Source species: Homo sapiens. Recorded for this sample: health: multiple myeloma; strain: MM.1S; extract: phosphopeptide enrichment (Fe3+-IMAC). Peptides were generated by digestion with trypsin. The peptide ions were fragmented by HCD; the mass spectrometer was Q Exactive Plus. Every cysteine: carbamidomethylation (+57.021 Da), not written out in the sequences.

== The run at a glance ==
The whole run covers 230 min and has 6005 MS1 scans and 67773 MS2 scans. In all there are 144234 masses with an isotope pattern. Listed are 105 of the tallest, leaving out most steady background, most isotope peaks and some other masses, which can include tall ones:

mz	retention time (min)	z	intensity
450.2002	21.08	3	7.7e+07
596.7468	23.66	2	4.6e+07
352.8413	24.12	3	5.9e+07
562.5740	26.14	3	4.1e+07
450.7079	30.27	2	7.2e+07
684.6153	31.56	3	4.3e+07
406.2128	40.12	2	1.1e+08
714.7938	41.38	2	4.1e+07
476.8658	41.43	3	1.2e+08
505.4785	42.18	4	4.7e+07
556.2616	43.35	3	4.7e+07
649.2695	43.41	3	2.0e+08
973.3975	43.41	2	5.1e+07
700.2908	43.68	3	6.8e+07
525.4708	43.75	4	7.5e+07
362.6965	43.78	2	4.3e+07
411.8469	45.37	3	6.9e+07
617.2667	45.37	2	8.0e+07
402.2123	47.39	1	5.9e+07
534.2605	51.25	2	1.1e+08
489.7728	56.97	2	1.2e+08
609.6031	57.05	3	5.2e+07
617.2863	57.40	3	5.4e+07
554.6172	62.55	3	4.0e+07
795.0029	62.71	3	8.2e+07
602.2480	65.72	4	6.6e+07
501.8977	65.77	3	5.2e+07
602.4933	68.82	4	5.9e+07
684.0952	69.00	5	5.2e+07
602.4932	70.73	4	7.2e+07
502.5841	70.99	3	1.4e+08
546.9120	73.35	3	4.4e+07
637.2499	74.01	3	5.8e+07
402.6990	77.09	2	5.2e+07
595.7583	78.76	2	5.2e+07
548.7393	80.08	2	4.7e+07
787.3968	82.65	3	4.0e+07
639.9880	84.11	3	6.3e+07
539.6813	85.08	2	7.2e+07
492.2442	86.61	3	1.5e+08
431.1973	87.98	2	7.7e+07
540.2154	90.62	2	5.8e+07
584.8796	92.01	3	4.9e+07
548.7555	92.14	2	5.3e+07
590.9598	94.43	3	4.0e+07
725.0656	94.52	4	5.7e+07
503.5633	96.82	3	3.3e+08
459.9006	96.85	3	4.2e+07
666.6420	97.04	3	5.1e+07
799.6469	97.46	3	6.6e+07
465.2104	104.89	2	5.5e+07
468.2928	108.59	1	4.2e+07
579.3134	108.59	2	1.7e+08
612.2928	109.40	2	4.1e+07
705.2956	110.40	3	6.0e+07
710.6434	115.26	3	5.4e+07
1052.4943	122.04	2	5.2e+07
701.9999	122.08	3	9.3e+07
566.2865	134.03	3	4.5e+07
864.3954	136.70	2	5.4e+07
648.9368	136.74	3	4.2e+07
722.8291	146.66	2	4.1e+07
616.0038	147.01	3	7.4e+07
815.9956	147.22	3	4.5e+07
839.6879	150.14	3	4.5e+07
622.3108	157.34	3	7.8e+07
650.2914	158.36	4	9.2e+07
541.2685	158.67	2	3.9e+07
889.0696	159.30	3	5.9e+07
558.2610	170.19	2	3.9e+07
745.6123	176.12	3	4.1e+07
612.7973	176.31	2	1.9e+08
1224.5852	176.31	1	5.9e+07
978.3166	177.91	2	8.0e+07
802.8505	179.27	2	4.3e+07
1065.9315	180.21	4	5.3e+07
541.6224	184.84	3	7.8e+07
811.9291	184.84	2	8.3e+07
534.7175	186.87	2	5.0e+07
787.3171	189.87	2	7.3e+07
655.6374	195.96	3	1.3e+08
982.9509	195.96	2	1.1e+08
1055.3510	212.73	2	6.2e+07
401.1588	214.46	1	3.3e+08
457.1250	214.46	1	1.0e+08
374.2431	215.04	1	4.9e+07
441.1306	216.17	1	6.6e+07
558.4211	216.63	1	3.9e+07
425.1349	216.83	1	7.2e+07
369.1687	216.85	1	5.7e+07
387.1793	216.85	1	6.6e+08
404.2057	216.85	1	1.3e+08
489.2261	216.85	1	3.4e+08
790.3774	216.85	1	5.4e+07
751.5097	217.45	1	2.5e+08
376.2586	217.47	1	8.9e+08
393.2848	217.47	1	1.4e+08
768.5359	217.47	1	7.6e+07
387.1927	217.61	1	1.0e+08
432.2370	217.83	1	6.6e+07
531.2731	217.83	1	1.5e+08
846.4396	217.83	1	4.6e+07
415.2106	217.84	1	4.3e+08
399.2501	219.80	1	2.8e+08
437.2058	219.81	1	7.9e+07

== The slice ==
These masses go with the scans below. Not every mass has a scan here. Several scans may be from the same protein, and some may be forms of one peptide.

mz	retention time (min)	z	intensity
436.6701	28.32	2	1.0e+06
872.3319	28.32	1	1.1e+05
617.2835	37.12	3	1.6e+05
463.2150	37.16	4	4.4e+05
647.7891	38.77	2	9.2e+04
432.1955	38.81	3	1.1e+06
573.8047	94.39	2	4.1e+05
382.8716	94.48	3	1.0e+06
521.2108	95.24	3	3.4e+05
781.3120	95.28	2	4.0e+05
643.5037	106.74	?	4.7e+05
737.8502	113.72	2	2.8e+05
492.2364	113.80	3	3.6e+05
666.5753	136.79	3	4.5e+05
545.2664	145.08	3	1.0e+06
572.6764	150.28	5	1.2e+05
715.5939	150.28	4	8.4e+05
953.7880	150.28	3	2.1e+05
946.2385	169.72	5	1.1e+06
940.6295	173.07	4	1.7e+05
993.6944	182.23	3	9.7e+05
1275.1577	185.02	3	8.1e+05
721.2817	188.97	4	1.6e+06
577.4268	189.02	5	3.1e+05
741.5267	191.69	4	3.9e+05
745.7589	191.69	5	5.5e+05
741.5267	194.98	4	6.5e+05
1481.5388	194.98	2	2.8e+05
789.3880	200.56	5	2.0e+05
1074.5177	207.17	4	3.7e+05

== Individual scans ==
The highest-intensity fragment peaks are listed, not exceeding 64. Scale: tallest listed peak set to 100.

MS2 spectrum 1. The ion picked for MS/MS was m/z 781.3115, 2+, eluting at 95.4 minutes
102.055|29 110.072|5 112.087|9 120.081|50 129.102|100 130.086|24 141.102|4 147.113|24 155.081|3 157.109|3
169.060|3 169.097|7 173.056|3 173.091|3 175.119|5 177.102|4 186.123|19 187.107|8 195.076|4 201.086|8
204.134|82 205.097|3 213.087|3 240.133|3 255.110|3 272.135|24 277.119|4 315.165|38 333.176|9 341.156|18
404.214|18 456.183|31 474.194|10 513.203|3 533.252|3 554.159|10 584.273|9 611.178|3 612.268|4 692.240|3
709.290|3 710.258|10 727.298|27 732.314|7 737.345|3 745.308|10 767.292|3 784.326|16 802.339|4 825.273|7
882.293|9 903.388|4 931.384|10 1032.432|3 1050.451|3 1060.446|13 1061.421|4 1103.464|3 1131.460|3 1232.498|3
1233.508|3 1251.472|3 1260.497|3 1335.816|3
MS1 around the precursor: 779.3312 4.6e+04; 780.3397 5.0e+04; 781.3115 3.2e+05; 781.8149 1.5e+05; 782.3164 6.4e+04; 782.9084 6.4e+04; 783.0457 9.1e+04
Sequence: RDS(+79.97)DGVDGFEAEGK
Reliability: 99%
Lower-ranked matches: n/a
From: Zinc finger RNA-binding protein (ZFR, Q96KR1)
Explained peaks:
ion	m/z
y_1	147.113
y_2	204.134
y_3	333.176
y_4	404.214
y_5	533.252
y_7	737.345
b_2	272.135
b_4	554.159
b_5	611.178
b_6	710.258
b_7	825.273
b_8	882.293
y_1-H2O	129.102
y_1-NH3	130.086
y_2-H2O	186.123
y_2-NH3	187.107
y_3-H2O	315.165
b_2-NH3	255.110
b_3-H3PO4	341.156
b_4-H3PO4	456.183
b_5-H3PO4	513.203
b_6-H3PO4	612.268
b_6-H2O	692.240
b_7-H3PO4	727.298
b_8-H3PO4	784.326
b_9-H3PO4	931.384
b_10-H3PO4	1060.446
b_11-H3PO4	1131.460
b_12-H3PO4	1260.497
parent-H3PO4(2+)	732.314
DG internal	173.056
EA-CO internal	173.091
GF-CO internal	177.102
EA internal	201.086
GF internal	205.097
FE internal	277.119
immonium E	102.055
immonium R-NH3	112.087
immonium F	120.081

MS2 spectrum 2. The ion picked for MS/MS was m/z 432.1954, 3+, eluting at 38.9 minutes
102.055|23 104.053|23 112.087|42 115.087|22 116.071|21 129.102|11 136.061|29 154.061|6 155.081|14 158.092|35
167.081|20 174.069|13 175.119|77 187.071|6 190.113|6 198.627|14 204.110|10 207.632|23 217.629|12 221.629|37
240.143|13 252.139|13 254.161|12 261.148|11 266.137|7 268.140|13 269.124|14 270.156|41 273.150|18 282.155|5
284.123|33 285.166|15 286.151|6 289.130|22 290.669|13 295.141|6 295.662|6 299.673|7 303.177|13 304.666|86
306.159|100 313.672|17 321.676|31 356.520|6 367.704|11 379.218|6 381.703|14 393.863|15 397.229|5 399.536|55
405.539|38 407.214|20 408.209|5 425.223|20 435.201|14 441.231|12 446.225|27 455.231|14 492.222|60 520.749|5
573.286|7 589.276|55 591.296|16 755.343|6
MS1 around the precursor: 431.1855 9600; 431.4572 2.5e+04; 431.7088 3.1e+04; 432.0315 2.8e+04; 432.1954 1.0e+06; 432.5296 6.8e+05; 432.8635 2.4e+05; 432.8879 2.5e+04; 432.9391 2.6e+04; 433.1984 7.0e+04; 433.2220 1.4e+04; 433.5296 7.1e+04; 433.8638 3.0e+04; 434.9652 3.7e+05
Sequence: ERRPS(+79.97)PGEMR
Reliability: 99%
Lower-ranked matches: n/a
From: Phostensin (PPP1R18, Q6NYC8)
Explained peaks:
ion	m/z
y_1	175.119
y_2	306.159
y_3	435.201
y_4	492.222
y_5	589.276
y_5(2+)	295.141
b_2	286.151
b_3(2+)	221.629
b_4(2+)	270.156
y_1-NH3	158.092
y_2-NH3	289.130
y_7-H3PO4	755.343
b_2-H2O	268.140
b_2-NH3	269.124
b_3-NH3	425.223
b_4-H2O(2+)	261.148
b_5-H3PO4(2+)	304.666
b_7-H3PO4(2+)	381.703
b_8-H3PO4(2+)	446.225
a_1	102.055
parent-H3PO4(3+)	399.536
PG internal	155.081
GE internal	187.071
RP internal	254.161
PGE internal	284.123
immonium M	104.053
immonium R-NH3	112.087

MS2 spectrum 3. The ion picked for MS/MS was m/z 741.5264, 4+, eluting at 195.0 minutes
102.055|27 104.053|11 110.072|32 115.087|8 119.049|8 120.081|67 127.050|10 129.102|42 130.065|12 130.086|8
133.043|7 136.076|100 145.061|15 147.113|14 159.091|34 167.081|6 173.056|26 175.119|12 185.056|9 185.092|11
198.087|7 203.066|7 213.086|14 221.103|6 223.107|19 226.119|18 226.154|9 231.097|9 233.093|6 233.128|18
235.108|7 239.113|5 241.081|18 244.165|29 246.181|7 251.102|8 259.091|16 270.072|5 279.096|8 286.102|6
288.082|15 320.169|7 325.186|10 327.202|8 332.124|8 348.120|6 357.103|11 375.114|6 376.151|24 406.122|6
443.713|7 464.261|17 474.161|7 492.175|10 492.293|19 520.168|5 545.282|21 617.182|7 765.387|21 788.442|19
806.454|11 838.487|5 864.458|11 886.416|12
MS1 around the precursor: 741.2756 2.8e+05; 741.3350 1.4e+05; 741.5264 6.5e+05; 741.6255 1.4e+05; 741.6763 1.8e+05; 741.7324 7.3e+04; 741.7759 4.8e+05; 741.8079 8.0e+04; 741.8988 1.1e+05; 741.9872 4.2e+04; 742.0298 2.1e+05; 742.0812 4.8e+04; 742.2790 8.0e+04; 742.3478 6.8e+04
Sequence: DGDSYDPYDFS(+79.97)DTEEEMPQVHT(+79.97)PK via the M+1 peak
Reliability: 40%
Lower-ranked matches: DGDSYDPYDFSDT(+79.97)EEEMPQVHT(+79.97)PK via the M+1 peak (prob. 25%); DGDSYDPY(+79.97)DFSDTEEEMPQVHT(+79.97)PK via the M+1 peak (prob. 20%)
The doubt is over which residue is modified.
From: DNA replication licensing factor MCM3 (MCM3, P25205)
Explained peaks under the best match:
ion	m/z
y_1	147.113
y_2	244.165
y_7	886.416
y_7(2+)	443.713
b_2	173.056
b_3	288.082
b_4	375.114
y_1-H2O	129.102
y_1-NH3	130.086
y_2-H2O	226.154
y_3-H3PO4	327.202
y_4-H3PO4	464.261
y_7-H3PO4	788.442
b_3-H2O	270.072
b_4-H2O	357.103
b_5-H2O	520.168
a_2	145.061
DS-H2O internal	185.056
DP-CO internal	185.092
DS internal	203.066
DP internal	213.086
SY-CO internal	223.107
PQ internal	226.119
TE internal	231.097
SY-H2O internal	233.093
EE-H2O internal	241.081
SY internal	251.102
EE internal	259.091
YD internal	279.096
PQV internal	325.186
YDP internal	376.151
immonium E	102.055
immonium M	104.053
immonium H	110.072
immonium F	120.081
immonium Y	136.076

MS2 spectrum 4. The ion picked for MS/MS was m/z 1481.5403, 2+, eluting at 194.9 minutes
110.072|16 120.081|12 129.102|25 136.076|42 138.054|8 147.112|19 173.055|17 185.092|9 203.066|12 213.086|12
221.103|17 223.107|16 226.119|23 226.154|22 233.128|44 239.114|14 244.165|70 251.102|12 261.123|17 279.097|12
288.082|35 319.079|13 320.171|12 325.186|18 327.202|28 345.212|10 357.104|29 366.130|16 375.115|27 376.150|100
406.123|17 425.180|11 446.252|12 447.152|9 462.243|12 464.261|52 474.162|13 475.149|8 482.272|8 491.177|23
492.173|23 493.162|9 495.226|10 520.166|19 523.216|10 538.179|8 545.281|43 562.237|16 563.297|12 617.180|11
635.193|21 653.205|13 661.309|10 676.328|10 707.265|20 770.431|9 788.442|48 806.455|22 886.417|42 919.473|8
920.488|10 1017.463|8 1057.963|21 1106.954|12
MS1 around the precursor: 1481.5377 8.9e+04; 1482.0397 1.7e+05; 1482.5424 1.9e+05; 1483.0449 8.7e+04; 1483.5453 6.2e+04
Sequence: DGDSYDPYDFSDT(+79.97)EEEMPQVHT(+79.97)PK
Reliability: 50%
Lower-ranked matches: DGDSYDPYDFS(+79.97)DTEEEMPQVHT(+79.97)PK (prob. 35%); DGDSYDPY(+79.97)DFSDTEEEMPQVHT(+79.97)PK (prob. 15%)
The doubt is over which residue is modified.
From: DNA replication licensing factor MCM3 (MCM3, P25205)
Explained peaks under the best match:
ion	m/z
y_1	147.112
y_2	244.165
y_3	425.180
y_4	562.237
y_5	661.309
y_7	886.417
y_8	1017.463
b_2	173.055
b_3	288.082
b_4	375.115
b_5	538.179
b_6	653.205
y_1-H2O	129.102
y_2-H2O	226.154
y_3-H3PO4	327.202
y_4-H3PO4	464.261
y_7-H3PO4	788.442
y_8-H3PO4	919.473
b_4-H2O	357.104
b_5-H2O	520.166
b_6-H2O	635.193
DP-CO internal	185.092
DS internal	203.066
DP internal	213.086
SY-CO internal	223.107
PQ internal	226.119
PY-CO internal	233.128
SY internal	251.102
PY internal	261.123
YD internal	279.097
HT(+79.97) internal	319.079
PQV internal	325.186
DSY internal	366.130
YDP internal	376.150
PQVH internal	462.243
DPYD internal	491.177
PYDF internal	523.216
immonium H	110.072
immonium F	120.081
immonium Y	136.076

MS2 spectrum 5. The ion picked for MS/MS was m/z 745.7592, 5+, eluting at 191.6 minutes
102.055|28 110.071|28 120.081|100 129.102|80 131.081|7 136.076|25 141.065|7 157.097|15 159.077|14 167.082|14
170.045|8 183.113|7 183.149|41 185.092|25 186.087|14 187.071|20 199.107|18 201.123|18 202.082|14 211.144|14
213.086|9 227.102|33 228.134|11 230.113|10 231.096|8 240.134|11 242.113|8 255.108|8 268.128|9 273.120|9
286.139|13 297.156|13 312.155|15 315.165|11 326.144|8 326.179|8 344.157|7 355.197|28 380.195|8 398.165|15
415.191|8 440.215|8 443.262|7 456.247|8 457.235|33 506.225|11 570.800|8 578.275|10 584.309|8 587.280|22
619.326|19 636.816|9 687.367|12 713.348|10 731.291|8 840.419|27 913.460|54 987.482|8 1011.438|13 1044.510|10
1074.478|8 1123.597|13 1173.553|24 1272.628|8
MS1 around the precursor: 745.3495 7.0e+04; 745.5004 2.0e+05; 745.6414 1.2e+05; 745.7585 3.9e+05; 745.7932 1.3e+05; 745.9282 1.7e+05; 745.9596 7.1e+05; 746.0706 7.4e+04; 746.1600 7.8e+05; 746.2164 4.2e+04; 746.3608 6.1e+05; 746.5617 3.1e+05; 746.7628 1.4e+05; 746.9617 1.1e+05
Sequence: VGGTKPAGGDFGEVLNSAANASATTTEPLPEKTQES(+79.97)L
Reliability: 80%
Lower-ranked matches: VGGTKPAGGDFGEVLNSAANASATTTEPLPEKT(+79.97)QESL (prob. 10%)
The doubt is over which residue is modified.
From: Tumor protein D52 (TPD52, P55327)
Explained peaks under the best match:
ion	m/z
y_8	1011.438
y_8(2+)	506.225
b_2	157.097
b_4	315.165
b_5	443.262
b_10	840.419
b_11	987.482
b_12	1044.510
b_13	1173.553
b_13(2+)	587.280
b_14	1272.628
b_14(2+)	636.816
y_2-H3PO4	201.123
y_6-H3PO4	687.367
y_8-H3PO4	913.460
y_8-H3PO4(2+)	457.235
y_10-H3PO4	1123.597
b_4-H2O	297.156
b_8-NH3(2+)	326.179
b_13-H2O(2+)	578.275
a_2	129.102
GT-CO internal	131.081
GT-H2O internal	141.065
GT internal	159.077
PL-CO internal	183.149
AN internal	186.087
GE internal	187.071
EP-CO internal	199.107
NS internal	202.082
PL internal	211.144
TE-H2O internal	213.086
EP internal	227.102
LN internal	228.134
TQ internal	230.113
TE internal	231.096
NSA-H2O internal	255.108
GEV-H2O internal	268.128
NSA internal	273.120
GEV internal	286.139
NSAA internal	344.157
PEK internal	355.197
PAGGD internal	398.165
EVLN internal	456.247
PEKTQE internal	713.348
immonium E	102.055
immonium F	120.081

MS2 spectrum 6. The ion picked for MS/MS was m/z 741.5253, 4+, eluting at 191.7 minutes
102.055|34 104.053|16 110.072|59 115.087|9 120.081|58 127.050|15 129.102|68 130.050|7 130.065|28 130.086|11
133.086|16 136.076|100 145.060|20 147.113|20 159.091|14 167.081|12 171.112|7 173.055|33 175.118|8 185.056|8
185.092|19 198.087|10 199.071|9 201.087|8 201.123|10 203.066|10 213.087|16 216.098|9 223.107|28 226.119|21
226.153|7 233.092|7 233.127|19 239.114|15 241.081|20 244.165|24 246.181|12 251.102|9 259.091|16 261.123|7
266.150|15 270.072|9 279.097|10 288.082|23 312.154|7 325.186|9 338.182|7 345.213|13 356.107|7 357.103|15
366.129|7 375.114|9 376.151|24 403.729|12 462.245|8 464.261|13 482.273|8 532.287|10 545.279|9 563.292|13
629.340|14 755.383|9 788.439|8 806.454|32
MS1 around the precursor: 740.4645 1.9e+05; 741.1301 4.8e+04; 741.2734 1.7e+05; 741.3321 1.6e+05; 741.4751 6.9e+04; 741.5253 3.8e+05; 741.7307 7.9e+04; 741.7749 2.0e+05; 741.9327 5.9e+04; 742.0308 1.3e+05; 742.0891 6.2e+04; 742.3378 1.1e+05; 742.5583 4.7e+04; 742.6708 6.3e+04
Sequence: DGDSYDPYDFS(+79.97)DT(+79.97)EEEMPQVHTPK via the M+1 peak
Reliability: 35%
Lower-ranked matches: DGDSYDPY(+79.97)DFS(+79.97)DTEEEMPQVHTPK via the M+1 peak (prob. 20%); DGDSY(+79.97)DPYDFS(+79.97)DTEEEMPQVHTPK via the M+1 peak (prob. 15%); DGDSYDPY(+79.97)DFSDT(+79.97)EEEMPQVHTPK via the M+1 peak (prob. 5%)
The doubt is over which residue is modified.
From: DNA replication licensing factor MCM3 (MCM3, P25205), if the peptide is right
Explained peaks under the best match:
ion	m/z
y_1	147.113
y_2	244.165
y_3	345.213
y_4	482.273
y_7	806.454
y_7(2+)	403.729
b_2	173.055
b_3	288.082
b_4	375.114
y_1-H2O	129.102
y_1-NH3	130.086
y_2-H2O	226.153
y_4-H2O	464.261
y_4-NH3(2+)	233.127
y_7-H2O	788.439
b_3-H2O	270.072
b_4-H2O	357.103
a_2	145.060
DS-H2O internal	185.056
DP-CO internal	185.092
DS internal	203.066
DP internal	213.087
SY-CO internal	223.107
PQ internal	226.119
SY-H2O internal	233.092
HT internal	239.114
EE-H2O internal	241.081
SY internal	251.102
EE internal	259.091
PY internal	261.123
YD internal	279.097
PQV internal	325.186
VHT internal	338.182
DSY internal	366.129
YDP internal	376.151
PQVH internal	462.245
PQVHT internal	563.292
immonium E	102.055
immonium M	104.053
immonium H	110.072
immonium F	120.081
immonium Y	136.076

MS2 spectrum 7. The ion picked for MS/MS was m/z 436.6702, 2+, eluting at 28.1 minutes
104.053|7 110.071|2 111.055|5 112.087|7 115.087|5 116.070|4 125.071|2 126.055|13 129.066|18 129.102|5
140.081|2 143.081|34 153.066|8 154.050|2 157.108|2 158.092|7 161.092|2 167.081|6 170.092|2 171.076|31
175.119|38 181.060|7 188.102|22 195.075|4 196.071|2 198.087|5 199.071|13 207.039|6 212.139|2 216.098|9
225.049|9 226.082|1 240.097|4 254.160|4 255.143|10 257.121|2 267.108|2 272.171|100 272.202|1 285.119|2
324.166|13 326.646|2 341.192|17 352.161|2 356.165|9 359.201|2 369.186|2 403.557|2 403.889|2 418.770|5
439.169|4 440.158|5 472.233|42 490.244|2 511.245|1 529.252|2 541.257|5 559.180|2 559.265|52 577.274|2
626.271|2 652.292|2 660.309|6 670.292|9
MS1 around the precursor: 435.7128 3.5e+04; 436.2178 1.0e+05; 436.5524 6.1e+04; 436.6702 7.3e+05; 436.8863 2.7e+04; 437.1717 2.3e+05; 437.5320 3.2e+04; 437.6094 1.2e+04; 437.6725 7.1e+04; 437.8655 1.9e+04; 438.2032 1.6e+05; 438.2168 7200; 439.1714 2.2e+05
Sequence: NTSMS(+79.97)PR
Reliability: 98%
Lower-ranked matches: n/a
From: Ubiquitin-conjugating enzyme E2 J1 (UBE2J1, Q9Y385)
Explained peaks:
ion	m/z
y_1	175.119
y_2	272.171
y_3	439.169
b_2	216.098
y_1-H2O	157.108
y_1-NH3	158.092
y_2-H2O	254.160
y_2-NH3	255.143
y_3-H3PO4	341.192
y_4-H3PO4	472.233
y_5-H3PO4	559.265
y_6-H3PO4	660.309
b_2-H2O	198.087
b_2-NH3	199.071
b_3-H2O	285.119
a_2	188.102
immonium M	104.053
immonium R-NH3	112.087

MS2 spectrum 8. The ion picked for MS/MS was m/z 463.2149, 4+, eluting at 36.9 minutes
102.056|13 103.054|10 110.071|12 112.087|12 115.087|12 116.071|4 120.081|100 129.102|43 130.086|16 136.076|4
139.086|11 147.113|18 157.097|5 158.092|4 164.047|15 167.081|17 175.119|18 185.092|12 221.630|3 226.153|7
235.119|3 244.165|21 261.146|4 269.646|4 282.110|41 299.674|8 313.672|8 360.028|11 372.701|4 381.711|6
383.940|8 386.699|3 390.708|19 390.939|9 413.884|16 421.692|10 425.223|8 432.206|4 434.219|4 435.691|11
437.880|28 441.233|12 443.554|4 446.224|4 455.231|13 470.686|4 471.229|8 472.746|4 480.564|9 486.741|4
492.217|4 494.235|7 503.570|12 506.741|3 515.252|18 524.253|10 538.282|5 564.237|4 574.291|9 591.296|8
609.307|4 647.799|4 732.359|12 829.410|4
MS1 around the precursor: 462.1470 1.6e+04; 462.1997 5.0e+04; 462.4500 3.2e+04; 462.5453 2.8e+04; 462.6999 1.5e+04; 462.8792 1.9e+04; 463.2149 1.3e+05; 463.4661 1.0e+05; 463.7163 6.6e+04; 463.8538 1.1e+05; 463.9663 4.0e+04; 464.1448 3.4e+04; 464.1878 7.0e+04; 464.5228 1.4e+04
Sequence: ERRPSPGEMRDQS(+79.97)PK
Reliability: 99%
Lower-ranked matches: n/a
From: Phostensin (PPP1R18, Q6NYC8)
Explained peaks:
ion	m/z
y_1	147.113
y_2	244.165
b_3(2+)	221.630
b_5(2+)	313.672
b_7(2+)	390.708
b_8(2+)	455.231
b_11(3+)	437.880
b_12(3+)	480.564
y_1-H2O	129.102
y_1-NH3	130.086
y_2-H2O	226.153
y_3-H3PO4(2+)	157.097
b_3-NH3	425.223
b_5-NH3	609.307
b_8-H2O(2+)	446.224
b_11-NH3(2+)	647.799
a_1	102.056
immonium R-NH3	112.087

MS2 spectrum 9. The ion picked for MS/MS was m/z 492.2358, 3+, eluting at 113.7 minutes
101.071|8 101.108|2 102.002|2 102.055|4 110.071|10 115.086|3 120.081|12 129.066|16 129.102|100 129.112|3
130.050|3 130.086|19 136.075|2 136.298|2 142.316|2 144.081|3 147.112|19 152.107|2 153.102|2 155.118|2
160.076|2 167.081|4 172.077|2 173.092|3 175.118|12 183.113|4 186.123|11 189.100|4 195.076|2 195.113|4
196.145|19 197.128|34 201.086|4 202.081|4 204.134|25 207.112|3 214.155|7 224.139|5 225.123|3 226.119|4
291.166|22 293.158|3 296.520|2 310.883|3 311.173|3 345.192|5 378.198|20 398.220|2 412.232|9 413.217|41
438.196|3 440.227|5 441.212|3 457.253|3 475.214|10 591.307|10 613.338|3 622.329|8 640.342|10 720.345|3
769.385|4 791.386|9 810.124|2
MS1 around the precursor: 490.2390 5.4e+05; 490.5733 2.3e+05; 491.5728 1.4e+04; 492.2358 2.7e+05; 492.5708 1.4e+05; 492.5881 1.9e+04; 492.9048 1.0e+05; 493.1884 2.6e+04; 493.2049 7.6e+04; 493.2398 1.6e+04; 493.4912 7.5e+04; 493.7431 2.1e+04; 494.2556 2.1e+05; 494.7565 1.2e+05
Sequence: QIS(+79.97)FKAEVNSSGK
Reliability: 99%
Lower-ranked matches: n/a
From: Ubiquitin-conjugating enzyme E2 J1 (UBE2J1, Q9Y385)
Explained peaks:
ion	m/z
y_1	147.112
y_2	204.134
y_3	291.166
y_4	378.198
y_6	591.307
y_7	720.345
y_8	791.386
y_1-H2O	129.102
y_1-NH3	130.086
y_2-H2O	186.123
y_5-NH3	475.214
b_2-H2O	224.139
b_2-NH3	225.123
b_3-H3PO4	311.173
a_1	101.071
a_2	214.155
immonium K	101.108
immonium E	102.055
immonium F	120.081

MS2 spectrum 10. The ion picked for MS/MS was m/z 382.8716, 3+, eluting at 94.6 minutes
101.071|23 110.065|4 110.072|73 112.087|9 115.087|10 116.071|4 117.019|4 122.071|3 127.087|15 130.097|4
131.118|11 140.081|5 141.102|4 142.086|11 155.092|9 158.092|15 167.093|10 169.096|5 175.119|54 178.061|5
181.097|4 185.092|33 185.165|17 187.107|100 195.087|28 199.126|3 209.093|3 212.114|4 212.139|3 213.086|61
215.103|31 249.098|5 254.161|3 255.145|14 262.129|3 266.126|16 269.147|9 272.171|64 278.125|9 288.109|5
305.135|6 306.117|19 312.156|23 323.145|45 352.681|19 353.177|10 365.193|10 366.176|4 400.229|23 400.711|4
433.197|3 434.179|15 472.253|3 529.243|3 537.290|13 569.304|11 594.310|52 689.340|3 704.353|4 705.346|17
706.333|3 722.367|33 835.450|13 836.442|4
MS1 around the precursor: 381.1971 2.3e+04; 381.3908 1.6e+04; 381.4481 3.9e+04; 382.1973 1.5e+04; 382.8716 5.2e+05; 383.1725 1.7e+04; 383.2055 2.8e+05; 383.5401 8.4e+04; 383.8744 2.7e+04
Sequence: PDVIQGHQPR
Reliability: 99%
Lower-ranked matches: n/a
From: Ubiquitin-conjugating enzyme E2 J1 (UBE2J1, Q9Y385)
Explained peaks:
ion	m/z
y_1	175.119
y_2	272.171
y_3	400.229
y_4	537.290
y_4(2+)	269.147
y_5	594.310
y_6	722.367
y_7	835.450
b_2	213.086
b_3	312.156
y_1-NH3	158.092
y_2-H2O	254.161
y_2-NH3	255.145
y_6-NH3	705.346
y_6-NH3(2+)	353.177
a_2	185.092
GH-CO internal	167.093
DV-CO internal	187.107
GH internal	195.087
DV internal	215.103
HQ internal	266.126
QGH internal	323.145
immonium Q	101.071
immonium H	110.072
immonium R-NH3	112.087

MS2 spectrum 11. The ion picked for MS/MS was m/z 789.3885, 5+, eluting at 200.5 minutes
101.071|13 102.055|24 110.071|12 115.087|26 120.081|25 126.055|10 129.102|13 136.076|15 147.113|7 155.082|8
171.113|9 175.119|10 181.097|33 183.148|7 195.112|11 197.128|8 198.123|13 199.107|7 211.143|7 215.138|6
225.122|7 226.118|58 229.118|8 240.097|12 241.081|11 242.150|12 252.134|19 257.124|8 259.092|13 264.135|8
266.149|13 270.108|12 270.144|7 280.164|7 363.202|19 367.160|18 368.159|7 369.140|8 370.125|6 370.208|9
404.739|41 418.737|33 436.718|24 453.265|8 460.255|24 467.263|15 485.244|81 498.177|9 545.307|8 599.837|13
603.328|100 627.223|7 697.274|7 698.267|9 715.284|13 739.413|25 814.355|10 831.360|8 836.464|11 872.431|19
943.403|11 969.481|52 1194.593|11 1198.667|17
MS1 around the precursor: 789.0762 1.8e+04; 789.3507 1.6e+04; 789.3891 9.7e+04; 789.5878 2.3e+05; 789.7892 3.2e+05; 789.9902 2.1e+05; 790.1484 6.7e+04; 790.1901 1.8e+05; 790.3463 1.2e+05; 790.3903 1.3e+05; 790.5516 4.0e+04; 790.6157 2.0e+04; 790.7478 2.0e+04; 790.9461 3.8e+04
Sequence: QQEEEAVELQPPPPAPLS(+79.97)PPPPAPTAPQPPGDPLMSR
Reliability: 80%
Lower-ranked matches: QQEEEAVELQPPPPAPLSPPPPAPT(+79.97)APQPPGDPLMSR (prob. 5%)
The doubt is over which residue is modified.
From: Phostensin (PPP1R18, Q6NYC8)
Explained peaks under the best match:
ion	m/z
y_1	175.119
y_5	603.328
y_8	872.431
y_8(2+)	436.718
y_9	969.481
y_9(2+)	485.244
y_11	1194.593
b_2	257.124
b_6	715.284
b_7	814.355
b_8	943.403
b_2-NH3	240.097
b_3-H2O	368.159
b_3-NH3	369.140
b_5-NH3	627.223
b_6-H2O	697.274
b_6-NH3	698.267
a_1	101.071
PPG internal	252.134
PPA internal	266.149
PGD internal	270.108
APT internal	270.144
PPPA internal	363.202
PPGD internal	367.160
PPPPA internal	460.255
immonium E	102.055

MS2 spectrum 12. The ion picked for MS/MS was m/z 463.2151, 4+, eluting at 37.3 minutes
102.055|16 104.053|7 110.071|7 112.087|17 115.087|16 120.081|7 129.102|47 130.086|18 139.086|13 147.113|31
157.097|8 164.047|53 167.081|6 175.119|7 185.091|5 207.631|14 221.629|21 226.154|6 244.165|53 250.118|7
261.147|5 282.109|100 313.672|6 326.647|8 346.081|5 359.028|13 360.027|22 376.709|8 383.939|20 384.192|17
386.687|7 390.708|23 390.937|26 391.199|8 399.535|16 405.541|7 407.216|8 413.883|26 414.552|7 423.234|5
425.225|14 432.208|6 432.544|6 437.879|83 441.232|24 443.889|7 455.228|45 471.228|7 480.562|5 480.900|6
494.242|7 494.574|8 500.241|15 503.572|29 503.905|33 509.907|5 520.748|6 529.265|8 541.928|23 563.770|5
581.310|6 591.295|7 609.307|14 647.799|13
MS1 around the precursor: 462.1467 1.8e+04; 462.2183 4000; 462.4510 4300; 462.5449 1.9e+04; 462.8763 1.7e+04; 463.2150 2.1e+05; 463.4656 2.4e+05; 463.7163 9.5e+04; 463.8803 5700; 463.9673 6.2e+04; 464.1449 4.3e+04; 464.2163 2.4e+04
The same precursor as scan 8 and at about the same time. The peaks in common include scan 8's b_3(2+), b_5(2+), b_7(2+), b_8(2+), b_11(3+), b_12(3+), y_1 and y_2.
Sequence: ERRPSPGEMRDQS(+79.97)PK
Reliability: 99%
Lower-ranked matches: n/a
From: Phostensin (PPP1R18, Q6NYC8)
Explained peaks:
ion	m/z
y_1	147.113
y_2	244.165
b_3(2+)	221.629
b_5(2+)	313.672
b_7(2+)	390.708
b_8(2+)	455.228
b_9(2+)	520.748
b_10(3+)	399.535
b_11(3+)	437.879
b_12(3+)	480.562
y_1-H2O	129.102
y_1-NH3	130.086
y_2-H2O	226.154
y_3-H3PO4(2+)	157.097
y_10-H3PO4(2+)	563.770
b_3-NH3	425.225
b_4-H2O(2+)	261.147
b_5-NH3	609.307
b_11-NH3(2+)	647.799
a_1	102.055
immonium M	104.053
immonium R-NH3	112.087
b_12(3+) iso1	480.900

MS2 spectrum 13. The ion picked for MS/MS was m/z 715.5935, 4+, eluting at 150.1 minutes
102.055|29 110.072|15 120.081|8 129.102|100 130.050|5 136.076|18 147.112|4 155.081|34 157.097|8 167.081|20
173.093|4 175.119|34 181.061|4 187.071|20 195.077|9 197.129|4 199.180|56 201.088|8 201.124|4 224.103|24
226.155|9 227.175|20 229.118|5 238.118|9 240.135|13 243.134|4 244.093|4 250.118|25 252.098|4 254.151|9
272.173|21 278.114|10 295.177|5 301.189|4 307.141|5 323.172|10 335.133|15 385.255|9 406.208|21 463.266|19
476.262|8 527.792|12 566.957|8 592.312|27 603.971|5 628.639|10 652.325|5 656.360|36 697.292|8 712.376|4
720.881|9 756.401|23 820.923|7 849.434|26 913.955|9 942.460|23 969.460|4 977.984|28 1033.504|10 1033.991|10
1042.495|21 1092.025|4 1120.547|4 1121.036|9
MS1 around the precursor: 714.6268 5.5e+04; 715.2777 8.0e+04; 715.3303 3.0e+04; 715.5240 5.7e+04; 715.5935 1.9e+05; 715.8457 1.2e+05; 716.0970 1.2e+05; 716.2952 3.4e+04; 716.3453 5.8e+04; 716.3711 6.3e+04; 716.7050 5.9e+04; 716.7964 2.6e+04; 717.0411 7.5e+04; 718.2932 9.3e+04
Sequence: LLES(+79.97)PGVEAGEGEAEKEEAGAQGRPLR
Reliability: 99%
Lower-ranked matches: n/a
From: Phostensin (PPP1R18, Q6NYC8)
Explained peaks:
ion	m/z
y_1	175.119
y_3	385.255
y_9(2+)	463.266
y_10(2+)	527.792
y_11(2+)	592.312
y_12(2+)	656.360
y_13(2+)	720.881
y_14(2+)	756.401
y_15(2+)	820.923
y_16(2+)	849.434
y_17(2+)	913.955
y_18(2+)	942.460
y_18(3+)	628.639
y_19(2+)	977.984
y_19(3+)	652.325
y_20(2+)	1042.495
y_21(2+)	1092.025
y_22(2+)	1120.547
b_2	227.175
y_13-NH3(2+)	712.376
y_19-NH3(2+)	969.460
y_20-H2O(2+)	1033.504
y_20-NH3(2+)	1033.991
a_2	199.180
GV-CO internal	129.102
PG internal	155.081
GV internal	157.097
EA-CO internal	173.093
GE internal	187.071
EA internal	201.088
VE-CO internal	201.124
VE internal	229.118
LE internal	243.134
GEG internal	244.093
PGV internal	254.151
immonium E	102.055

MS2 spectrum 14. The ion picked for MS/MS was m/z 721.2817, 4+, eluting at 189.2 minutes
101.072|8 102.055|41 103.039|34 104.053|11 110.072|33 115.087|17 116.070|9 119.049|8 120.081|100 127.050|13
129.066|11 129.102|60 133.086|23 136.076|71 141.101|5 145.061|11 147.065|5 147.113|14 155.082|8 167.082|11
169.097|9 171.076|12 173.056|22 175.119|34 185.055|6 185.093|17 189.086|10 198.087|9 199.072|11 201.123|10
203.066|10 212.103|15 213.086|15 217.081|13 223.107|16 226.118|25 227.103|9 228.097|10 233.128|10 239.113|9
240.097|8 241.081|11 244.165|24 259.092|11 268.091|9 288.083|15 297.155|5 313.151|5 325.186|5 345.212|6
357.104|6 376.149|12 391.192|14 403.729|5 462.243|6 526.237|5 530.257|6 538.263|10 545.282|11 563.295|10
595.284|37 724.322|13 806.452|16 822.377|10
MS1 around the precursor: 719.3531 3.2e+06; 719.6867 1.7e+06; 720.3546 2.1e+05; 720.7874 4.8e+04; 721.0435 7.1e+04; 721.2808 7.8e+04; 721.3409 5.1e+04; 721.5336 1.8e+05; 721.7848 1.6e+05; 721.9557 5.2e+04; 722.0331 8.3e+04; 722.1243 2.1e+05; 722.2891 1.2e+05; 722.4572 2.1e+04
Sequence: DGDSYDPYDFS(+79.97)DTEEEMPQVHTPK
Reliability: 25%
Lower-ranked matches: DGDSY(+79.97)DPYDFSDTEEEMPQVHTPK (prob. 20%); DGDSYDPY(+79.97)DFSDTEEEMPQVHTPK (prob. 20%); DGDSYDPYDFSDT(+79.97)EEEMPQVHTPK (prob. 10%)
The doubt is over which residue is modified.
From: DNA replication licensing factor MCM3 (MCM3, P25205), if the peptide is right
Explained peaks under the best match:
ion	m/z
y_1	147.113
y_2	244.165
y_3	345.212
y_7	806.452
y_7(2+)	403.729
b_2	173.056
b_3	288.083
y_1-H2O	129.102
y_4-NH3(2+)	233.128
b_4-H2O	357.104
a_2	145.061
PQV internal	325.186
YDP internal	376.149
PQVH internal	462.243
PQVHT internal	563.295
immonium Q	101.072
immonium E	102.055
immonium M	104.053
immonium H	110.072
immonium F	120.081
immonium Y	136.076

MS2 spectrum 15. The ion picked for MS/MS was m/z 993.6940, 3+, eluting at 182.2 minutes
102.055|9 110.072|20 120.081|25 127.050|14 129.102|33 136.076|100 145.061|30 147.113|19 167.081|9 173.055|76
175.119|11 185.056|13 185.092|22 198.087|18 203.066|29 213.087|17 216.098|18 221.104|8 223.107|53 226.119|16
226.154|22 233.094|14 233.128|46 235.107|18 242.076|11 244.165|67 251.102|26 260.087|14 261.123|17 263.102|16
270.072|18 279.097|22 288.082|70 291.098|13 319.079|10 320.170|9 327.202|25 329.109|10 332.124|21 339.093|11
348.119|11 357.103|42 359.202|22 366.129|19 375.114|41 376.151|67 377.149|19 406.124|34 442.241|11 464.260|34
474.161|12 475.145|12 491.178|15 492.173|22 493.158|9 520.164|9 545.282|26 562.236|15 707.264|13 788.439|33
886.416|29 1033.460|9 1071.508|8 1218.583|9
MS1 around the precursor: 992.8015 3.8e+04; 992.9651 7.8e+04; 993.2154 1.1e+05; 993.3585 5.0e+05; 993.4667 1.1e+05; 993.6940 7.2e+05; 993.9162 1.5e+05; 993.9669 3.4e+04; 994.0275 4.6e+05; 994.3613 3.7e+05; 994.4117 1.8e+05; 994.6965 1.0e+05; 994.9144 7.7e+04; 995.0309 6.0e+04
Sequence: DGDSYDPYDFS(+79.97)DTEEEM(+15.99)PQVHT(+79.97)PK via the M+1 peak
Reliability: 30%
Lower-ranked matches: DGDSYDPYDFSDT(+79.97)EEEM(+15.99)PQVHT(+79.97)PK via the M+1 peak (prob. 30%); DGDSYDPY(+79.97)DFSDTEEEM(+15.99)PQVHT(+79.97)PK via the M+1 peak (prob. 25%)
The doubt is over which residue is modified.
From: DNA replication licensing factor MCM3 (MCM3, P25205)
Explained peaks under the best match:
ion	m/z
y_1	147.113
y_2	244.165
y_4	562.236
y_7	886.416
y_8	1033.460
b_2	173.055
b_3	288.082
b_4	375.114
y_1-H2O	129.102
y_2-H2O	226.154
y_3-H3PO4	327.202
y_4-H3PO4	464.260
y_7-H3PO4	788.439
b_3-H2O	270.072
b_4-H2O	357.103
b_5-H2O	520.164
a_2	145.061
a_3	260.087
DS-H2O internal	185.056
DP-CO internal	185.092
DS internal	203.066
DP internal	213.087
SY-CO internal	223.107
PQ internal	226.119
SY-H2O internal	233.094
PY-CO internal	233.128
DF-CO internal	235.107
SY internal	251.102
PY internal	261.123
DF internal	263.102
YD internal	279.097
HT(+79.97) internal	319.079
DSY-H2O internal	348.119
DSY internal	366.129
YDP internal	376.151
DPYD internal	491.178
immonium E	102.055
immonium H	110.072
immonium F	120.081
immonium Y	136.076

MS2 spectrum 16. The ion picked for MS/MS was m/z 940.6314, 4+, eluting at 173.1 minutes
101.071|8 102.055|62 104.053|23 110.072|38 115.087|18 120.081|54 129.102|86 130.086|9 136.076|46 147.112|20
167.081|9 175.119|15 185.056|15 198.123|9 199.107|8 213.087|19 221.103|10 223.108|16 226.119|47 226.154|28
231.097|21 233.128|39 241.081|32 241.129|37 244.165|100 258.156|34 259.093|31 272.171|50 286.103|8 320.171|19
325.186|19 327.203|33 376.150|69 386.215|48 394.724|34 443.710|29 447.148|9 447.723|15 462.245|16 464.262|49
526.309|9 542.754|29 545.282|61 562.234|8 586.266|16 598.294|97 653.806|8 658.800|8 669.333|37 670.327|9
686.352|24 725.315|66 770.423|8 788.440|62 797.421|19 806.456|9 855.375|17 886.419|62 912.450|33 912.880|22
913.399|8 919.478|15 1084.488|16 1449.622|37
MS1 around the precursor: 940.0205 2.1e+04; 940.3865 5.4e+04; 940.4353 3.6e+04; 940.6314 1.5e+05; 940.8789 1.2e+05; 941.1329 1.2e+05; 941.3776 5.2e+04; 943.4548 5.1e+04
Sequence: TRQPDAKDGDSYDPYDFS(+79.97)DTEEEMPQVHT(+79.97)PK via the M+1 peak
Reliability: 65%
Lower-ranked matches: TRQPDAKDGDSYDPYDFSDT(+79.97)EEEMPQVHT(+79.97)PK via the M+1 peak (prob. 30%)
The doubt is over which residue is modified.
From: DNA replication licensing factor MCM3 (MCM3, P25205)
Explained peaks under the best match:
ion	m/z
y_1	147.112
y_2	244.165
y_4	562.234
y_5(3+)	221.103
y_7	886.419
y_7(2+)	443.710
b_2	258.156
b_3	386.215
b_5	598.294
b_6	669.333
b_7	797.421
b_8	912.450
b_10	1084.488
b_10(2+)	542.754
b_11(2+)	586.266
b_13	1449.622
b_13(2+)	725.315
b_15(2+)	855.375
b_16(2+)	912.880
y_1-H2O	129.102
y_1-NH3	130.086
y_2-H2O	226.154
y_3-H3PO4	327.203
y_4-H3PO4	464.262
y_7-H3PO4	788.440
y_7-H3PO4(2+)	394.724
y_8-H3PO4	919.478
y_11-H3PO4(2+)	653.806
b_2-NH3	241.129
b_4-H2O(2+)	233.128
b_8-H2O(2+)	447.723
b_12-H2O(2+)	658.800
QP-CO internal	198.123
PD internal	213.087
QP internal	226.119
TE internal	231.097
EE-H2O internal	241.081
EE internal	259.093
PQV internal	325.186
YDP internal	376.150
PQVH internal	462.245
immonium Q	101.071
immonium E	102.055
immonium M	104.053
immonium H	110.072
immonium F	120.081
immonium Y	136.076

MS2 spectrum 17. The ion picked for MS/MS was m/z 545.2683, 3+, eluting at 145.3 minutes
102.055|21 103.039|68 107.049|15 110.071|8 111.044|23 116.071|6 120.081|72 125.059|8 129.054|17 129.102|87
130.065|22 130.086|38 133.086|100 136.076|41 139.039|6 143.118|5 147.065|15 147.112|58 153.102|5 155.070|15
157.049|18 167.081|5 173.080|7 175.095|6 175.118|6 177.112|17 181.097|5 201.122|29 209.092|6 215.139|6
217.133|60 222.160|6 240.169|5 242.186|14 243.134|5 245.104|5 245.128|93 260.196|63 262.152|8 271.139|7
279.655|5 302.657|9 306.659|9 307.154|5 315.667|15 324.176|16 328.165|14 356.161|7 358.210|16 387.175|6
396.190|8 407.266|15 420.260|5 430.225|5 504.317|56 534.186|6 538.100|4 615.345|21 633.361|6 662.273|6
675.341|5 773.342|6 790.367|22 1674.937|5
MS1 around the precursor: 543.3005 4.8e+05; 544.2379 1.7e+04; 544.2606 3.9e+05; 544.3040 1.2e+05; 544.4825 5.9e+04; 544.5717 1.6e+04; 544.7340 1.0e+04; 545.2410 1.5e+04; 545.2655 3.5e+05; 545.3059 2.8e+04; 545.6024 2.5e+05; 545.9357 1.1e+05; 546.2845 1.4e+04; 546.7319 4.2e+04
Sequence: KKYS(+79.97)DADIEPFLK
Reliability: 99%
Lower-ranked matches: n/a
From: Cytoskeleton-associated protein 5 (CKAP5, Q14008)
Explained peaks:
ion	m/z
y_1	147.112
y_2	260.196
y_3	407.266
y_4	504.317
y_5	633.361
b_2(2+)	129.102
b_3	420.260
y_1-NH3	130.086
y_2-H2O	242.186
y_5-H2O	615.345
b_2-NH3	240.169
b_5-H3PO4(2+)	302.657
b_6-H3PO4	675.341
b_7-H3PO4	790.367
PFL internal	358.210
immonium E	102.055
immonium F	120.081
immonium Y	136.076

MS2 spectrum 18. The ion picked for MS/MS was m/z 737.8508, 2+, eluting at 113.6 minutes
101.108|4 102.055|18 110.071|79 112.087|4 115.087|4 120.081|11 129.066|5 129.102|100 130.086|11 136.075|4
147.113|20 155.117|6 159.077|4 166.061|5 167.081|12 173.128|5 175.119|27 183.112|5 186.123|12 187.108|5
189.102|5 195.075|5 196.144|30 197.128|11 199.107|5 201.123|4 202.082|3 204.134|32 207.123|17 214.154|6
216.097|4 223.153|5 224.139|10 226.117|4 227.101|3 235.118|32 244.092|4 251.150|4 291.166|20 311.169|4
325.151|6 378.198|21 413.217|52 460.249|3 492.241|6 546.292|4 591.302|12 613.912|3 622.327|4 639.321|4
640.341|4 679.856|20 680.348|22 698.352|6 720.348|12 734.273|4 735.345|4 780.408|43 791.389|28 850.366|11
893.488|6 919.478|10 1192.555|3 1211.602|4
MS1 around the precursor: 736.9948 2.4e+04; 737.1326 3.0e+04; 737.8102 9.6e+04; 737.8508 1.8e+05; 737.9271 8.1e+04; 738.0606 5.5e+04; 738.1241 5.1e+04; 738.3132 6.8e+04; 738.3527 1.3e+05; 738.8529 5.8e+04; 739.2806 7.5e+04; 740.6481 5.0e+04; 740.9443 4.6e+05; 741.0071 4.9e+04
Same neutral mass as scan 9, at another charge and at about the same time. Shared peaks include that scan's y_1, y_2, y_3, y_4, y_7 and y_8.
Sequence: QIS(+79.97)FKAEVNSSGK
Reliability: 99%
Lower-ranked matches: n/a
From: Ubiquitin-conjugating enzyme E2 J1 (UBE2J1, Q9Y385)
Explained peaks:
ion	m/z
y_1	147.113
y_2	204.134
y_3	291.166
y_4	378.198
y_5	492.241
y_7	720.348
y_8	791.389
y_9	919.478
y_9(2+)	460.249
y_1-H2O	129.102
y_1-NH3	130.086
y_2-H2O	186.123
y_2-NH3	187.108
b_2-H2O	224.139
b_3-H3PO4	311.169
a_2	214.154
immonium K	101.108
immonium E	102.055
immonium F	120.081

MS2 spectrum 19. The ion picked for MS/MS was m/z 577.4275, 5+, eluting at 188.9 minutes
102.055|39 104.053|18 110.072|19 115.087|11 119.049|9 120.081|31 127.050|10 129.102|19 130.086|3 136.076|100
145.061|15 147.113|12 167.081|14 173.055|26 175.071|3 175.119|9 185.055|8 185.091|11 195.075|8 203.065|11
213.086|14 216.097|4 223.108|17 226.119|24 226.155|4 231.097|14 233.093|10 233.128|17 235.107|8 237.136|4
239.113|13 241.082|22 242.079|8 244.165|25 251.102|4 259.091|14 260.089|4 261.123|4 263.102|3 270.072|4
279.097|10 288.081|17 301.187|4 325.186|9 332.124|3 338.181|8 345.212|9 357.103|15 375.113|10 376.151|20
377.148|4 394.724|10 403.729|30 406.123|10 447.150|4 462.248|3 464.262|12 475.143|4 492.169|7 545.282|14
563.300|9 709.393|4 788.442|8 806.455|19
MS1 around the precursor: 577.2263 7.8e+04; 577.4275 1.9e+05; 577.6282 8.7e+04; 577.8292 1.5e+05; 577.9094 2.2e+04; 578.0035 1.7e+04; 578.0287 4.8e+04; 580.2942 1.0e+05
Sequence: DGDSYDPYDFS(+79.97)DTEEEMPQVHTPK via the M+1 peak
Reliability: 50%
Lower-ranked matches: DGDSYDPYDFSDT(+79.97)EEEMPQVHTPK via the M+1 peak (prob. 20%); DGDSYDPY(+79.97)DFSDTEEEMPQVHTPK via the M+1 peak (prob. 10%); DGDSY(+79.97)DPYDFSDTEEEMPQVHTPK via the M+1 peak (prob. 5%)
The doubt is over which residue is modified.
From: DNA replication licensing factor MCM3 (MCM3, P25205)
Explained peaks under the best match:
ion	m/z
y_1	147.113
y_2	244.165
y_3	345.212
y_6	709.393
y_6(3+)	237.136
y_7	806.455
y_7(2+)	403.729
b_2	173.055
b_3	288.081
b_4	375.113
y_1-H2O	129.102
y_1-NH3	130.086
y_2-H2O	226.155
y_4-H2O	464.262
y_4-NH3(2+)	233.128
y_7-H2O	788.442
y_7-H2O(2+)	394.724
b_3-H2O	270.072
b_4-H2O	357.103
a_2	145.061
a_3	260.089
DS-CO internal	175.071
DS-H2O internal	185.055
DP-CO internal	185.091
DS internal	203.065
DP internal	213.086
SY-CO internal	223.108
PQ internal	226.119
TE internal	231.097
SY-H2O internal	233.093
DF-CO internal	235.107
HT internal	239.113
EE-H2O internal	241.082
SY internal	251.102
EE internal	259.091
PY internal	261.123
DF internal	263.102
YD internal	279.097
PQV internal	325.186
VHT internal	338.181
YDP internal	376.151
PQVH internal	462.248
immonium E	102.055
immonium M	104.053
immonium H	110.072
immonium F	120.081
immonium Y	136.076

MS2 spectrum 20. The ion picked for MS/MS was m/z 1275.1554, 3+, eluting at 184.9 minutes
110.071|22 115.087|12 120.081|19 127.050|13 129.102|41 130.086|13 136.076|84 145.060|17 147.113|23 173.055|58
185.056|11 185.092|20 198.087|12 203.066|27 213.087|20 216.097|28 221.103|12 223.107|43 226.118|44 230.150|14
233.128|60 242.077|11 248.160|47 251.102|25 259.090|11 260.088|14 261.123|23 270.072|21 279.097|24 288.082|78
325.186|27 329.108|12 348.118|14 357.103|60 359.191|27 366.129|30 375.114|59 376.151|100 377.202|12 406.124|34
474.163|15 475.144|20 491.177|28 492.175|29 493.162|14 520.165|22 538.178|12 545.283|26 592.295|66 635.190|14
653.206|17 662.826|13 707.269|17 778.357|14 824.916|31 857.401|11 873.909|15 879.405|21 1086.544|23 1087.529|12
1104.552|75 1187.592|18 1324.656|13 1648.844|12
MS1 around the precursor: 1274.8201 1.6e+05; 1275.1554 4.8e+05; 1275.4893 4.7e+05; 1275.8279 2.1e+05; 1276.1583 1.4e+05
Sequence: DGDSYDPYDFS(+79.97)DTEEEMPQVHT(+79.97)PKTADSQETK via the M+1 peak
Reliability: 45%
Lower-ranked matches: DGDSYDPY(+79.97)DFSDTEEEMPQVHT(+79.97)PKTADSQETK via the M+1 peak (prob. 25%); DGDSYDPYDFSDT(+79.97)EEEMPQVHT(+79.97)PKTADSQETK via the M+1 peak (prob. 20%)
The doubt is over which residue is modified.
From: DNA replication licensing factor MCM3 (MCM3, P25205)
Explained peaks under the best match:
ion	m/z
y_1	147.113
y_2	248.160
y_3	377.202
y_5	592.295
y_7	778.357
y_8	879.405
y_10	1104.552
y_15(2+)	873.909
b_2	173.055
b_3	288.082
b_4	375.114
b_5	538.178
b_6	653.206
y_1-H2O	129.102
y_1-NH3	130.086
y_2-H2O	230.150
y_3-H2O	359.191
y_10-H2O	1086.544
y_10-NH3	1087.529
y_11-H3PO4	1187.592
y_12-H3PO4	1324.656
y_12-H3PO4(2+)	662.826
y_15-H3PO4(2+)	824.916
b_3-H2O	270.072
b_4-H2O	357.103
b_5-H2O	520.165
b_6-H2O	635.190
a_2	145.060
a_3	260.088
DS-H2O internal	185.056
DP-CO internal	185.092
SQ-H2O internal	198.087
DS internal	203.066
DP internal	213.087
SQ internal	216.097
SY-CO internal	223.107
PQ internal	226.118
PY-CO internal	233.128
SY internal	251.102
EE internal	259.090
PY internal	261.123
YD internal	279.097
PQV internal	325.186
DSY-H2O internal	348.118
DSY internal	366.129
YDP internal	376.151
DPYD internal	491.177
immonium H	110.071
immonium F	120.081
immonium Y	136.076

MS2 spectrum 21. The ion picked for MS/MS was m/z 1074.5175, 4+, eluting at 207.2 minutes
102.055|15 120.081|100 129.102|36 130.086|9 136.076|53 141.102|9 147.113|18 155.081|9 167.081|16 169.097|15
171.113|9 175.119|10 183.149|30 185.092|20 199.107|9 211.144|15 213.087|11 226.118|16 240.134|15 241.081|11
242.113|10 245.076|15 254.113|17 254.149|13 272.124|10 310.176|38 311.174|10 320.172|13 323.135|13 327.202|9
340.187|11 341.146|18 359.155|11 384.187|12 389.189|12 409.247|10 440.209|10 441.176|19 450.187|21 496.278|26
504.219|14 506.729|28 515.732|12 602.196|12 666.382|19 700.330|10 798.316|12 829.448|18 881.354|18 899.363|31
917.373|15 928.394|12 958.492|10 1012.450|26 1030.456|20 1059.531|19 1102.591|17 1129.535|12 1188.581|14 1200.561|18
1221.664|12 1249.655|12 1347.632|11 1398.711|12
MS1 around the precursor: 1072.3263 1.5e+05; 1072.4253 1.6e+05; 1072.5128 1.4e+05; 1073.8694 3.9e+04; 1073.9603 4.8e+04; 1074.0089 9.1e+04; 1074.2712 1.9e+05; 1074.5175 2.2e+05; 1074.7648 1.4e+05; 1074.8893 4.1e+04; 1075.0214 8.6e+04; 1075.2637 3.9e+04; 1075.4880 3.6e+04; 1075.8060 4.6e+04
Sequence: RYS(+79.97)DLTTLVAFPSSSVYPTKDEENNPLETEYGLSVYK via the M+2 peak
Reliability: 85%
Lower-ranked matches: RYS(+79.97)DLTTLVAFPSSSVYPTKDEENN(+0.98)PLETEYGLSVYK via the M+1 peak (prob. 5%); RYS(+79.97)DLTTLVAFPSSSVYPTKDEEN(+0.98)NPLETEYGLSVYK via the M+1 peak (prob. 5%)
Either deamidation, or the instrument picked a heavier isotope.
From: DNA replication licensing factor MCM3 (MCM3, P25205)
Explained peaks under the best match:
ion	m/z
y_1	147.113
y_2	310.176
y_3	409.247
y_4	496.278
y_6	666.382
y_7	829.448
y_8	958.492
y_9	1059.531
y_10	1188.581
y_12	1398.711
b_2	320.172
b_4	602.196
b_7	917.373
b_8	1030.456
b_8(2+)	515.732
b_9	1129.535
b_10	1200.561
b_11	1347.632
y_1-H2O	129.102
y_1-NH3	130.086
b_3-H3PO4	389.189
b_4-H3PO4	504.219
b_6-H2O	798.316
b_7-H2O	899.363
b_7-H2O(2+)	450.187
b_8-H2O	1012.450
b_8-H2O(2+)	506.729
b_10-H3PO4	1102.591
b_11-H3PO4	1249.655
PS-H2O internal	167.081
VA internal	171.113
PL-CO internal	183.149
PS internal	185.092
PT internal	199.107
PL internal	211.144
DE internal	245.076
PSS-H2O internal	254.113
PSS internal	272.124
PTK internal	327.202
PLE internal	340.187
PSSS internal	359.155
immonium E	102.055
immonium F	120.081
immonium Y	136.076

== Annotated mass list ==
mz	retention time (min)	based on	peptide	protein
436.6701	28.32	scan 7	NTSMS(+79.97)PR	UBE2J1
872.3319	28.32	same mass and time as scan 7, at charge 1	NTSMS(+79.97)PR	UBE2J1
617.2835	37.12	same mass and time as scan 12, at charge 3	ERRPSPGEMRDQS(+79.97)PK	PPP1R18
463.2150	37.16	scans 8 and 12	ERRPSPGEMRDQS(+79.97)PK	PPP1R18
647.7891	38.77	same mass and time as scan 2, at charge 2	ERRPS(+79.97)PGEMR	PPP1R18
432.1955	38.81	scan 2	ERRPS(+79.97)PGEMR	PPP1R18
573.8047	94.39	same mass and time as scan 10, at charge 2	PDVIQGHQPR	UBE2J1
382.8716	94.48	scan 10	PDVIQGHQPR	UBE2J1
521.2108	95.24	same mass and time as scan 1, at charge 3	RDS(+79.97)DGVDGFEAEGK	ZFR
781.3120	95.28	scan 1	RDS(+79.97)DGVDGFEAEGK	ZFR
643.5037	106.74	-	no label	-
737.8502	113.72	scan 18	QIS(+79.97)FKAEVNSSGK	UBE2J1
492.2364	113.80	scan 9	QIS(+79.97)FKAEVNSSGK	UBE2J1
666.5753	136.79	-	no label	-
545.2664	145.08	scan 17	KKYS(+79.97)DADIEPFLK	CKAP5
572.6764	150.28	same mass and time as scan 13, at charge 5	LLES(+79.97)PGVEAGEGEAEKEEAGAQGRPLR	PPP1R18
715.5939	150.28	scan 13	LLES(+79.97)PGVEAGEGEAEKEEAGAQGRPLR	PPP1R18
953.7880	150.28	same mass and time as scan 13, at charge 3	LLES(+79.97)PGVEAGEGEAEKEEAGAQGRPLR	PPP1R18
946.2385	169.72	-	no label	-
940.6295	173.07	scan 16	TRQPDAKDGDSYDPYDFS(+79.97)DTEEEMPQVHT(+79.97)PK via the M+1 peak (site uncertain)	MCM3
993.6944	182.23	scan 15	DGDSYDPYDFS(+79.97)DTEEEM(+15.99)PQVHT(+79.97)PK via the M+1 peak (site uncertain)	MCM3
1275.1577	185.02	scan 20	DGDSYDPYDFS(+79.97)DTEEEMPQVHT(+79.97)PKTADSQETK via the M+1 peak (site uncertain)	MCM3
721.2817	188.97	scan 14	DGDSYDPYDFS(+79.97)DTEEEMPQVHTPK (only a guess)	MCM3, if the peptide is right
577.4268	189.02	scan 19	DGDSYDPYDFS(+79.97)DTEEEMPQVHTPK via the M+1 peak (site uncertain)	MCM3
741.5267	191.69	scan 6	DGDSYDPYDFS(+79.97)DT(+79.97)EEEMPQVHTPK via the M+1 peak (only a guess)	MCM3, if the peptide is right
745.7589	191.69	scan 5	VGGTKPAGGDFGEVLNSAANASATTTEPLPEKTQES(+79.97)L (site uncertain)	TPD52
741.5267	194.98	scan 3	DGDSYDPYDFS(+79.97)DTEEEMPQVHT(+79.97)PK via the M+1 peak (site uncertain)	MCM3
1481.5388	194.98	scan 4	DGDSYDPYDFSDT(+79.97)EEEMPQVHT(+79.97)PK (site uncertain)	MCM3
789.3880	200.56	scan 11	QQEEEAVELQPPPPAPLS(+79.97)PPPPAPTAPQPPGDPLMSR (site uncertain)	PPP1R18
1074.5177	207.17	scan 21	RYS(+79.97)DLTTLVAFPSSSVYPTKDEENNPLETEYGLSVYK via the M+2 peak	MCM3

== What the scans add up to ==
- Scans 2, 8, 11, 12 and 13: 4 peptides of Phostensin (PPP1R18, Q6NYC8). These scans cover residues 121-135, 365-391 and 415-451 of its 613 residues.
- Scans 3, 4, 15, 16, 19, 20 and 21: 4 peptides of DNA replication licensing factor MCM3 (MCM3, P25205). These scans cover residues 158-194 and 694-732 of its 808 residues. Scans 6 and 14 may belong here too.
- Scans 7, 9, 10 and 18: 3 peptides of Ubiquitin-conjugating enzyme E2 J1 (UBE2J1, Q9Y385). These scans cover residues 182-194, 247-253 and 269-278 of its 318 residues.